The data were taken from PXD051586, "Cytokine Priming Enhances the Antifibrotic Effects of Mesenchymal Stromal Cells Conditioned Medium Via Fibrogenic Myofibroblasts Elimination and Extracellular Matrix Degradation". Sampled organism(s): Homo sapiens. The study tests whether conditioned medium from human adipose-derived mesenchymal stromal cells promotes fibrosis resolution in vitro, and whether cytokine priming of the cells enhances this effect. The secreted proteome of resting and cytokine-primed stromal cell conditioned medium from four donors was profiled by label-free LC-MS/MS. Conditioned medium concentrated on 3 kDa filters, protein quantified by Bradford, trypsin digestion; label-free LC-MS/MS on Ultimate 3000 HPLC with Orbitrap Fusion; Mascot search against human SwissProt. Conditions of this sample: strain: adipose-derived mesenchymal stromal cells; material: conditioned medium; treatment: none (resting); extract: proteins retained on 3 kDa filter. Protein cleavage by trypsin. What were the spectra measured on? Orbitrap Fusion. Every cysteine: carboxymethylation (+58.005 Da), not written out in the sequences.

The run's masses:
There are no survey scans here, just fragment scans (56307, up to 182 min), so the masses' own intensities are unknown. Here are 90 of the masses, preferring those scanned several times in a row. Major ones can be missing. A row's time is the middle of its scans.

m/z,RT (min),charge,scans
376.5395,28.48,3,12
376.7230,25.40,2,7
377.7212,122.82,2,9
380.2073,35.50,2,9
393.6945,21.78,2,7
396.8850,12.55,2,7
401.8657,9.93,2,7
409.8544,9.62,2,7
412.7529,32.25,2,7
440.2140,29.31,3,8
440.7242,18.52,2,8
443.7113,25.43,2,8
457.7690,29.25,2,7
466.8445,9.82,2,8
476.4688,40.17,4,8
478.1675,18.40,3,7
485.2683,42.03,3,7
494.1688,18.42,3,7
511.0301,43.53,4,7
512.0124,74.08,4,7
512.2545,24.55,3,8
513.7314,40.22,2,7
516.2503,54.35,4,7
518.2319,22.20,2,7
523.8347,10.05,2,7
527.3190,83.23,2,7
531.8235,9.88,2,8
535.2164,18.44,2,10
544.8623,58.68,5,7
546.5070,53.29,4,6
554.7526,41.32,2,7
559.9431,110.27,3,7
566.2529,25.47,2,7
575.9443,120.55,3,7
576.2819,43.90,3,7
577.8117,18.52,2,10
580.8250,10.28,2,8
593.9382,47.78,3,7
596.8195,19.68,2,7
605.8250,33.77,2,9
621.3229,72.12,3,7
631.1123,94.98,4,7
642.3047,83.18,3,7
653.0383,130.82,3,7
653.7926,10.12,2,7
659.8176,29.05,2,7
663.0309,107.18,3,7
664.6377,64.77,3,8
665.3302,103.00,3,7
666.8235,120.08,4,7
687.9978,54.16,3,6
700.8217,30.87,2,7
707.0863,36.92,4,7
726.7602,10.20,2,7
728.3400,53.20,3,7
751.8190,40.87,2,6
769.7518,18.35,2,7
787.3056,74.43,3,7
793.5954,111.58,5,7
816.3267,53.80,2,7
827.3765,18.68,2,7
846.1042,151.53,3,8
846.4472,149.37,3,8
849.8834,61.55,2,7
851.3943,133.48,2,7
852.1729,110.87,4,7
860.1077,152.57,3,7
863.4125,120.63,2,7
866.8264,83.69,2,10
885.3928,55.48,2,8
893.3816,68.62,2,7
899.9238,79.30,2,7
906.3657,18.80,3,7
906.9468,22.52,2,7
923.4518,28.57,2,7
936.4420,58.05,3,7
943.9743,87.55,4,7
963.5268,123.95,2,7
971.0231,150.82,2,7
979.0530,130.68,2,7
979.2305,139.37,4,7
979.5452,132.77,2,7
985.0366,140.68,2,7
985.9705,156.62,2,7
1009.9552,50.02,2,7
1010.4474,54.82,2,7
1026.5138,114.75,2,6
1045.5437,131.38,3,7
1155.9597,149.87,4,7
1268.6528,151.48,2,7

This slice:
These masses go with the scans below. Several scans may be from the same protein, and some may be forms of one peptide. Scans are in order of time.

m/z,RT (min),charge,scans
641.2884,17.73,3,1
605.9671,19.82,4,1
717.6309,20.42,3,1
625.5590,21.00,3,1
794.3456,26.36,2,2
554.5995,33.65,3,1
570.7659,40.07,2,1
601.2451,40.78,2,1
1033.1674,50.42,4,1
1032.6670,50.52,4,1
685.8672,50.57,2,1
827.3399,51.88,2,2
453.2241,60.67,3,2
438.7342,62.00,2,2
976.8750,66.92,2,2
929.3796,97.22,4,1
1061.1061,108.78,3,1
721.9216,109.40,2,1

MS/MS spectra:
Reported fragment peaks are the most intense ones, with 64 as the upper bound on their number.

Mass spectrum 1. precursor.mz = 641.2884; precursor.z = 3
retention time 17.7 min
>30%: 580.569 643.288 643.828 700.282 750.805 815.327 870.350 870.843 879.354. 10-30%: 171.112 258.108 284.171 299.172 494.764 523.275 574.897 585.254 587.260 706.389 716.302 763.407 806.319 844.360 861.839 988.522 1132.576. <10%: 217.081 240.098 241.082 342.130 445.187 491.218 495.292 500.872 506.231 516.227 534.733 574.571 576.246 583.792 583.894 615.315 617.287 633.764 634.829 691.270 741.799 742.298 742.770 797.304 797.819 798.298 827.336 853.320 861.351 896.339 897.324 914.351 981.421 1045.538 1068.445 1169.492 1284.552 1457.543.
Fragment ions: no ion series assigned
Rank 1: unknown

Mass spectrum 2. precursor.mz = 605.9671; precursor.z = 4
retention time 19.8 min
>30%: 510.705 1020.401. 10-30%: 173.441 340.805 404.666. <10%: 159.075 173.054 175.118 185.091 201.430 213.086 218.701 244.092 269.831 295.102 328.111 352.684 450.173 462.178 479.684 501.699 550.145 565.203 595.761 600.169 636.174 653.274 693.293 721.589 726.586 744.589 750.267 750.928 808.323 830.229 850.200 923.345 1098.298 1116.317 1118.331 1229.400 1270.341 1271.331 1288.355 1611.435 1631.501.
Fragment ions: y1 +R 175.118; y3 +NC 450.173; y4 +D 565.203; y5 +K 693.293; y6 +D 808.323; y6++ 404.666; y7 +D 923.345; y7++ 462.178; y8 +P 1020.401; y8++ 510.705; y8+++ 340.805; y10++ +GI 595.761; y11++ +D 653.274; y18+++ 726.586; y19+++ +A 750.267; b2 +GD 173.054; b3 +A 244.092; b10 1116.317; b12 +DG 1288.355; y8-H2O++ 501.699; b10-H2O 1098.298; b10-NH3++ 550.145; b12-H2O 1270.341; b12-NH3 1271.331; b12-NH3++ 636.174; internal PD-CO 185.091; internal PD 213.086; internal PDD 328.111
Rank 1: GDACDHDDDNDGIPDDKDNCR
Conf.: high
Other contenders: -

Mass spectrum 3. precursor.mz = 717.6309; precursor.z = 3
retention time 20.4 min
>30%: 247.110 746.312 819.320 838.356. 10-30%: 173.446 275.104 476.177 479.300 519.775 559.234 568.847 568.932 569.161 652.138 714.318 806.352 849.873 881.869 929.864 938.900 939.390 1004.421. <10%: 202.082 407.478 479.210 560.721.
Fragment ions: y7 819.320; y13++ 746.312; y15++ +PS 838.356; y16++ +S 881.869; y17++ +N 938.900; b2 +LC 275.104; b4 +NS 476.177; y15-CH4SO++ 806.352; y16-CH4SO++ 849.873; a2 247.110; internal NS 202.082
Rank 1: LCNSPSPQM[+15.9949]N[+0.9840]GKPCEGEAR
Conf.: fairly high
Other contenders: -

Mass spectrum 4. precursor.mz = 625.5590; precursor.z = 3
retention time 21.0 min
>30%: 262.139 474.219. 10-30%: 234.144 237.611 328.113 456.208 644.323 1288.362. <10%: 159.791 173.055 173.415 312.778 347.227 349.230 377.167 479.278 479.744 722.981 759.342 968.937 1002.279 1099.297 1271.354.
Against scan 2, the neutral mass is about 546.18 Da lighter. The peaks in common include scan 2's b2 and b12. Shifted by that mass, divided by the ion's charge: scan 2's y6 to 262.139 (y2 here), y7 to 377.167 (y3 here), y8 to 474.219 (y4 here), y8++ to 237.611 (y4++ here).
Fragment ions: y2 +DK 262.139; y3 +D 377.167; y4 +P 474.219; y4++ 237.611; y6 +GI 644.323; y7 +D 759.342; b2 +GD 173.055; b9 1002.279; b12 +NDG 1288.362; y4-H2O 456.208; b10-NH3 1099.297; b12-NH3 1271.354; internal PDD 328.113
Rank 1: GDACDHDDDNDGIPDDK
Conf.: high
Other contenders: -

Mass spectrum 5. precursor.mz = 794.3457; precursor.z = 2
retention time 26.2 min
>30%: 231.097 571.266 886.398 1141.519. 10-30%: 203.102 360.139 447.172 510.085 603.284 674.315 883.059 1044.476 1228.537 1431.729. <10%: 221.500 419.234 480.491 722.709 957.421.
Fragment ions: y5 603.284; y6 +A 674.315; y8 +PD 886.398; y9 +A 957.421; y10 +S 1044.476; y11 +P 1141.519; y11++ 571.266; y12 +S 1228.537; b2 +TE 231.097; b3 +E 360.139; b4 +S 447.172; a2 203.102
Rank 1: TEESPSAPDAPTCPK
Conf.: high
Other contenders: -

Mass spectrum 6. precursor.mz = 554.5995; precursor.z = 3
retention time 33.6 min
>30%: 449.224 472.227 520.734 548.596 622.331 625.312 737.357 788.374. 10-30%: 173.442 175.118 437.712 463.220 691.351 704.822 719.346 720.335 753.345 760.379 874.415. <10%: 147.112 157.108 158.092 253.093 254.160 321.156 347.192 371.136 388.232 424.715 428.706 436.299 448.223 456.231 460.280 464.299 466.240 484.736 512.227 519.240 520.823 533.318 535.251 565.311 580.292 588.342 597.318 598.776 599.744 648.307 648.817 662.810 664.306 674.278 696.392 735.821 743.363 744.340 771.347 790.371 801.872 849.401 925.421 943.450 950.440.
Fragment ions: y1 +R 175.118; y3 +QY 466.240; y4 +V 565.311; y5 +G 622.331; y6 +N[+0.9840] 737.357; y7 +H 874.415; y7++ 437.712; y8++ +Y 519.240; y11++ +PLC 704.822; y12++ +P 753.345; b2 +RP 254.160; b4 +PL 464.299; b5 +C 625.312; b6 +Y 788.374; b7++ +H 463.220; b8++ +N[+0.9840] 520.734; b10++ +GV 598.776; b11++ +Q 662.810; b12++ +Y 744.340; y1-H2O 157.108; y1-NH3 158.092; y2-NH3 321.156; y6-NH3 720.335; b6-NH3 771.347; b12-NH3++ 735.821; a5 597.318; a6 760.379; parent-H2O+++ 548.596; internal HN[+0.9840] 253.093
Rank 1: RPPLCYHN[+0.9840]GVQYR
Conf.: high
Other contenders: -

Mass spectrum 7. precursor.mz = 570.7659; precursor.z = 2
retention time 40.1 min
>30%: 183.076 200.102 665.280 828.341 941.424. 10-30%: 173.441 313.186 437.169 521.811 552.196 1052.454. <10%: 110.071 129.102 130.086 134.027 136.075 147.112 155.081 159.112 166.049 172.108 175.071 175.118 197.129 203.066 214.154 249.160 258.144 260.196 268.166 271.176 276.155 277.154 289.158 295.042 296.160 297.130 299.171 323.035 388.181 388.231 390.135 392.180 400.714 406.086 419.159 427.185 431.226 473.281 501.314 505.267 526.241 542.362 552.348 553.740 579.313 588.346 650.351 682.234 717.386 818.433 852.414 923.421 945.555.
Fragment ions: y1 +K 147.112; y2 +E 276.155; y3 +C 437.169; y4 +D 552.196; y5 +I 665.280; y6 +Y 828.341; y7 +L 941.424; b2 +AQ 200.102; b3 +L 313.186; y1-H2O 129.102; y1-NH3 130.086; y2-H2O 258.144; y3-H2O 419.159; y7-H2O 923.421; y8-NH3 1052.454; y8-H2O++ 526.241; b2-NH3 183.076; b3-NH3 296.160; a2 172.108; internal LY-CO 249.160; internal LY 277.154; internal IDC 390.135; internal YID 392.180; internal LYID 505.267; imm(Y) 136.075
Rank 1: AQLYIDCEK
Conf.: high
Other contenders: -
Another precursor seems to contribute: CCTESLVNR (2+), giving y1 175.118; b2 323.035; y3 388.231; y4 501.314; y5 588.346; y6 717.386; y7 818.433

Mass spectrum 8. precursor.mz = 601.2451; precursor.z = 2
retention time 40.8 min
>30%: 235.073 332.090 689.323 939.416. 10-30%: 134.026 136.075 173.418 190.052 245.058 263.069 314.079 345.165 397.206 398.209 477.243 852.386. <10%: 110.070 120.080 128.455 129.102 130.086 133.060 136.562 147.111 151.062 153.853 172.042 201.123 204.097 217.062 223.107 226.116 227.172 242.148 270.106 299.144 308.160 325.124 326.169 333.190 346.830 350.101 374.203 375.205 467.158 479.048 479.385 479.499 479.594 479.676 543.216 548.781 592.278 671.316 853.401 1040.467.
Fragment ions: y1 +K 147.111; y2 +W 333.190; y4 +GS 477.243; y6 +PD 689.323; y6++ 345.165; y7 +Y 852.386; y8 +S 939.416; y9 +T 1040.467; b2 +CT 263.069; b3 +S 350.101; y1-H2O 129.102; y1-NH3 130.086; y6-H2O 671.316; b2-H2O 245.058; b3-H2O 332.090; a1 134.026; a2 235.073; internal PDG 270.106; internal PDGSW 543.216; imm(Y) 136.075
Rank 1: CTSYPDGSWK
Conf.: high
Other contenders: -

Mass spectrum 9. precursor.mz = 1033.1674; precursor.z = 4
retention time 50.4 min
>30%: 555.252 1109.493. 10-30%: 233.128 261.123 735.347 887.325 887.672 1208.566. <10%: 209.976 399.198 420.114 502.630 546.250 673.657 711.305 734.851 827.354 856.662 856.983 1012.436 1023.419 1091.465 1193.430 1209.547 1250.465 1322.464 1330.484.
Fragment ions: y3 +HDK 399.198; y7 827.354; y9 +NA 1012.436; y10 +P 1109.493; y10++ 555.252; y11 +V 1208.566; y13++ +PY 734.851; b23++ 1330.484; y10-H2O 1091.465; y10-H2O++ 546.250; internal PY-CO 233.128; internal PY 261.123; y13++ 13C 735.347
Rank 1: IGDTCDNNQDIDEDGHQNNLDNCPYVPNANQADHDK picked at isotope +2
Conf.: low
Other contenders: -

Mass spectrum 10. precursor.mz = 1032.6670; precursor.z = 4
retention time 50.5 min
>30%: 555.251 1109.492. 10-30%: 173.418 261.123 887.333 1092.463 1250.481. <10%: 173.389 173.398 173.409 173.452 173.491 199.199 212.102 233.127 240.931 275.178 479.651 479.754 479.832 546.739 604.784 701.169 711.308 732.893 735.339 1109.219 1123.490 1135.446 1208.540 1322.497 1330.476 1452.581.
Fragment ions: y10 1109.492; y10++ 555.251; y11++ +V 604.784; b20++ 1135.446; b23++ +DNC 1330.476; y10-NH3 1092.463; y10-NH3++ 546.739; internal PN 212.102; internal PY-CO 233.127; internal PY 261.123
Rank 1: IGDTCDNNQDIDEDGHQNNLDNCPYVPNANQADHDK
Conf.: low
Other contenders: -

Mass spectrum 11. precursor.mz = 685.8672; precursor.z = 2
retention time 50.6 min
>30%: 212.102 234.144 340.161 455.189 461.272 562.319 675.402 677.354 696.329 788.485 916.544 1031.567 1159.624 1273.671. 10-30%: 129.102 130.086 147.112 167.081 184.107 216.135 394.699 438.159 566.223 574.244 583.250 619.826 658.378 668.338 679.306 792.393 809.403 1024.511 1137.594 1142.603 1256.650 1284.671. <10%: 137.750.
Fragment ions: y1 +K 147.112; y2 +S 234.144; y4 +NL 461.272; y5 +T 562.319; y6 +L 675.402; y7 +I 788.485; y8 +Q 916.544; y9 +D 1031.567; y10 +Q 1159.624; y11 +N 1273.671; b2 +PN 212.102; b3 +Q 340.161; b4 +D 455.189; b5 +Q 583.250; b6 +I 696.329; b7 +L 809.403; b9 +TN 1024.511; b10 +L 1137.594; y1-H2O 129.102; y1-NH3 130.086; y2-H2O 216.135; y6-NH3 658.378; y10-NH3 1142.603; y11-NH3 1256.650; b4-NH3 438.159; b5-NH3 566.223; b6-NH3 679.306; b7-NH3 792.393; a2 184.107; a6 668.338; parent-NH3++ 677.354
Rank 1: PNQDQILTNLSK
Conf.: high
Other contenders: -

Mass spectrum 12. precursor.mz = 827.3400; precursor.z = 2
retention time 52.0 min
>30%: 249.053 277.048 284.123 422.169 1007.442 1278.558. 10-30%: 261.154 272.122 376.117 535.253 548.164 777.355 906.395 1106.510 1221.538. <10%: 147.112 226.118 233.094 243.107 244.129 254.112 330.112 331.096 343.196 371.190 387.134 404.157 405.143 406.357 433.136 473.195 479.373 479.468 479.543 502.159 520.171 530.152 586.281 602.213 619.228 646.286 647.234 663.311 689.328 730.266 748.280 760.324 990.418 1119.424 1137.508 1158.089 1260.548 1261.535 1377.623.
Fragment ions: y1 +K 147.112; y2 +N 261.154; y3 +C 422.169; y4 +I 535.253; y5 +Q 663.311; y6 +N 777.355; y7 +E 906.395; y8 +T 1007.442; y9 +V 1106.510; y10 +D 1221.538; y11 +G 1278.558; y12 +V 1377.623; b2 +DC 277.048; b3 +V 376.117; b4 +G 433.136; b5 +D 548.164; b6 +V 647.234; b7 +T 748.280; b10 +ENQ 1119.424; y2-NH3 244.129; y3-H2O 404.157; y3-NH3 405.143; y5-NH3 646.286; y6-NH3 760.324; y8-NH3 990.418; y11-H2O 1260.548; y11-NH3 1261.535; b5-H2O 530.152; b7-H2O 730.266; a2 249.053; a5 520.171; internal NQ 243.107; internal VGD 272.122; internal VGDV 371.190; internal TENQ 473.195
Rank 1: DCVGDVTENQICNK
Conf.: high
Other contenders: -

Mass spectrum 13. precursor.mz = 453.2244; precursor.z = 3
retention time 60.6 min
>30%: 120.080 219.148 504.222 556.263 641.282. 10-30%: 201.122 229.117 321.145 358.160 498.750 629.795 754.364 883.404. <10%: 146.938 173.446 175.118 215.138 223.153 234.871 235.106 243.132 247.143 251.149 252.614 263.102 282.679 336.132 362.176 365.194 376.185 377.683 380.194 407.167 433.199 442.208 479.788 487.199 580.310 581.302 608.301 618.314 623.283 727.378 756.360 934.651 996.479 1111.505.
Fragment ions: y1 +R 175.118; y2 +C 336.132; y3 +A 407.167; y4 +P 504.222; y4++ 252.614; y5 +H 641.282; y5++ 321.145; y6 +L 754.364; y6++ 377.683; y7 +E 883.404; y7++ 442.208; y8 +L 996.479; y8++ 498.750; y9 +D 1111.505; y9++ 556.263; y10++ +F 629.795; b2 +VF 247.143; b3 +D 362.176; y4-NH3 487.199; y7-H2O++ 433.199; a2 219.148; internal DL-CO 201.122; internal LE-CO 215.138; internal LH-CO 223.153; internal DL 229.117; internal FD-CO 235.106; internal LE 243.132; internal LH 251.149; internal FD 263.102; internal DLE 358.160; internal FDL 376.185; internal ELH 380.194; imm(F) 120.080
Rank 1: VFDLELHPACR
Conf.: high
Other contenders: -

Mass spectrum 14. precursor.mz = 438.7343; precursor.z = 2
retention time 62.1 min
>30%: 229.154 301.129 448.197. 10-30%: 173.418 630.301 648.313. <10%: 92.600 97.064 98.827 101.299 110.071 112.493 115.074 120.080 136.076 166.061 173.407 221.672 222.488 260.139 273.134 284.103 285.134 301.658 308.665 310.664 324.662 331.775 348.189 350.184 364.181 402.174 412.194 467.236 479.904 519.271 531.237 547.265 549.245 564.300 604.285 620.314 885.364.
Fragment ions: y2 +PL 229.154; b2 +YH 301.129; b3 +F 448.197; b4 +V 547.265; b5 +T 648.313; b5++ 324.662; b5-H2O 630.301; b6-H2O++ 364.181; a2 273.134; a4 519.271; a5 620.314; internal HF 285.134; internal FVT 348.189; imm(H) 110.071; imm(F) 120.080; imm(Y) 136.076
Rank 1: YHFVTPL
Conf.: medium
Other contenders: -

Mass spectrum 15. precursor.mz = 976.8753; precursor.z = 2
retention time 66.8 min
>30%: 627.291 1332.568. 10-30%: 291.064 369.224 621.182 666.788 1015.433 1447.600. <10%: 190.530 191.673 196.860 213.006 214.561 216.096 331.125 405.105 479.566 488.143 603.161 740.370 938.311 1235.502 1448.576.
Fragment ions: y3 +PPR 369.224; y5 +PC 627.291; y6 +L 740.370; y8 +NC 1015.433; y10 +GY 1235.502; y11 +P 1332.568; y11++ 666.788; y12 +D 1447.600; b2 +CE 291.064; b3 +N 405.105; b5 +TD 621.182; b8 +PGY 938.311; b4-H2O 488.143; b5-H2O 603.161; internal NT 216.096; internal NTD 331.125
Rank 1: CENTDPGYNCLPCPPR
Conf.: high
Other contenders: -

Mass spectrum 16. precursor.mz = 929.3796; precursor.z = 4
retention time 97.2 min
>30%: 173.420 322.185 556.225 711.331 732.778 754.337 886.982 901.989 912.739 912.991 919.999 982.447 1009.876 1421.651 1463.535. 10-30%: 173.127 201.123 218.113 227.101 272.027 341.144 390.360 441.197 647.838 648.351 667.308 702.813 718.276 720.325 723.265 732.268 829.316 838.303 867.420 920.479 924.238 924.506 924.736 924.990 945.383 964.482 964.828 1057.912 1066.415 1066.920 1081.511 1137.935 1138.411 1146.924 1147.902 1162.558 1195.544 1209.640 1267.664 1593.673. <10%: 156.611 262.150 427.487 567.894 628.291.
Fragment ions: y2 +FR 322.185; y5 +ETD 667.308; y6 +S 754.337; y7 +I 867.420; y8 +D 982.447; y9 +V 1081.511; y10 +N 1195.544; y12 +PE 1421.651; y12++ 711.331; b13 1463.535; b13++ 732.268; b15++ +PD 838.303; b18++ +IDD 1009.876; b19++ +I 1066.415; b20++ +C 1146.924; y12-NH3++ 702.813; b13-H2O++ 723.265; b15-H2O++ 829.316; b19-NH3++ 1057.912; b20-H2O++ 1137.935; b20-NH3++ 1138.411; internal IS-CO 173.127; internal IS 201.123; internal PE 227.101; internal PEN 341.144; internal PDID 441.197; internal PDIDD 556.225; b19++ 13C 1066.920
Rank 1: GDACKDDFDHDSVPDIDDICPENVDISETDFR picked at isotope +1
Conf.: fairly high
Other contenders: -

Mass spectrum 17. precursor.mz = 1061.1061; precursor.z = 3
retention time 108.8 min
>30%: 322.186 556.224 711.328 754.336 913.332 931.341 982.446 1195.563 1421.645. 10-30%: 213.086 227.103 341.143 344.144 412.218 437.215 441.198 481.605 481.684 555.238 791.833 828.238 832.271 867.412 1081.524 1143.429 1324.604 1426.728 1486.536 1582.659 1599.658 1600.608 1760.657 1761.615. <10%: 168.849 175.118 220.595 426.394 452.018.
Fragment ions: y1 +R 175.118; y2 +F 322.186; y3 +D 437.215; y6 +SET 754.336; y7 +I 867.412; y8 +D 982.446; y9 +V 1081.524; y10 +N 1195.563; y11 +E 1324.604; y12 +P 1421.645; y12++ 711.328; y13 +C 1582.659; y13++ 791.833; b7 832.271; b8 +V 931.341; b10 +PD 1143.429; b13 +IDD 1486.536; b14 +I 1599.658; b15 +C 1760.657; b8-H2O 913.332; internal PD 213.086; internal PE 227.103; internal PEN 341.143; internal DID 344.144; internal PDID 441.198; internal PENVD 555.238; internal PDIDD 556.224
Rank 1: DDFDHDSVPDIDDICPENVDISETDFR
Conf.: high
Other contenders: -

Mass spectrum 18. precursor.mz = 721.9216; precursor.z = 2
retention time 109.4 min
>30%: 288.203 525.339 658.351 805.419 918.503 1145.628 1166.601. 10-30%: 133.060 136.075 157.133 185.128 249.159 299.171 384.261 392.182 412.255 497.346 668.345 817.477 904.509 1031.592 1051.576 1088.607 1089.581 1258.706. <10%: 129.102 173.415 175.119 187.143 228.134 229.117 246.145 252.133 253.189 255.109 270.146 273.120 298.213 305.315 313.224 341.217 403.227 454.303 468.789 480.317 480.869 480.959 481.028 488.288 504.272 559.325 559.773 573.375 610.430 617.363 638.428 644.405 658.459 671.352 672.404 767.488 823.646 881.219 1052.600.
Fragment ions: y1 +R 175.119; y2 +L 288.203; y3 +N[+0.9840] 403.227; y6 +PAS 658.351; y7 +F 805.419; y8 +L 918.503; y9 +L 1031.592; y10 +G 1088.607; y11 +G 1145.628; y12 +L 1258.706; b2 +IA 185.128; b3 +L 298.213; b5 +GG 412.255; b6 +L 525.339; b7 +L 638.428; b8-H2O 767.488; a2 157.133; a5 384.261; a6 497.346; a7 610.430; internal LGG 228.134; internal N[+0.9840]L 229.117; internal ALGG 299.171; internal LGGL 341.217
Rank 1: IALGGLLFPASN[+0.9840]LR
Conf.: high
Other contenders: -

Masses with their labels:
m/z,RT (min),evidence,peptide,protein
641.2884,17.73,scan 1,unassigned,-
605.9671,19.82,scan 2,GDACDHDDDNDGIPDDKDNCR,THBS1
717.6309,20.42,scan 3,LCNSPSPQM[+15.9949]N[+0.9840]GKPCEGEAR,THBS1
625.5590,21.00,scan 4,GDACDHDDDNDGIPDDK,THBS1
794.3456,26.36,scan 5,TEESPSAPDAPTCPK,PCOLCE
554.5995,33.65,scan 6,RPPLCYHN[+0.9840]GVQYR,THBS1
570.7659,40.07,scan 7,AQLYIDCEK,THBS1
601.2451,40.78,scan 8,CTSYPDGSWK,THBS1
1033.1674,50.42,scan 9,IGDTCDNNQDIDEDGHQNNLDNCPYVPNANQADHDK picked at isotope +2 (only a guess),"THBS1, if the peptide is right"
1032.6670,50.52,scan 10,IGDTCDNNQDIDEDGHQNNLDNCPYVPNANQADHDK (uncertain),"THBS1, if the peptide is right"
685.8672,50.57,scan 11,PNQDQILTNLSK,PCOLCE
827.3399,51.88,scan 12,DCVGDVTENQICNK,THBS1
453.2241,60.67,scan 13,VFDLELHPACR,PCOLCE
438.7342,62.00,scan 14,YHFVTPL (uncertain),"ITIH3, if the peptide is right"
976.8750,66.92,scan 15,CENTDPGYNCLPCPPR,THBS1
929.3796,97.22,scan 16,GDACKDDFDHDSVPDIDDICPENVDISETDFR picked at isotope +1,THBS1
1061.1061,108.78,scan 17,DDFDHDSVPDIDDICPENVDISETDFR,THBS1
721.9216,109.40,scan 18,IALGGLLFPASN[+0.9840]LR,SHBG

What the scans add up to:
- Scans 2, 3, 4, 6, 7, 8, 12, 15, 16 and 17: 10 peptides of Thrombospondin-1 (THBS1, P07996). These scans cover residues 165-173, 314-326, 461-479, 530-543, 562-571, 608-623, 891-911 and 927-958 of its 1170 residues. Scans 9 and 10 may belong here too.
- Scans 5, 11 and 13: 3 peptides of Procollagen C-endopeptidase enhancer 1 (PCOLCE, Q15113). These scans cover residues 81-91, 306-320 and 423-434 of its 449 residues.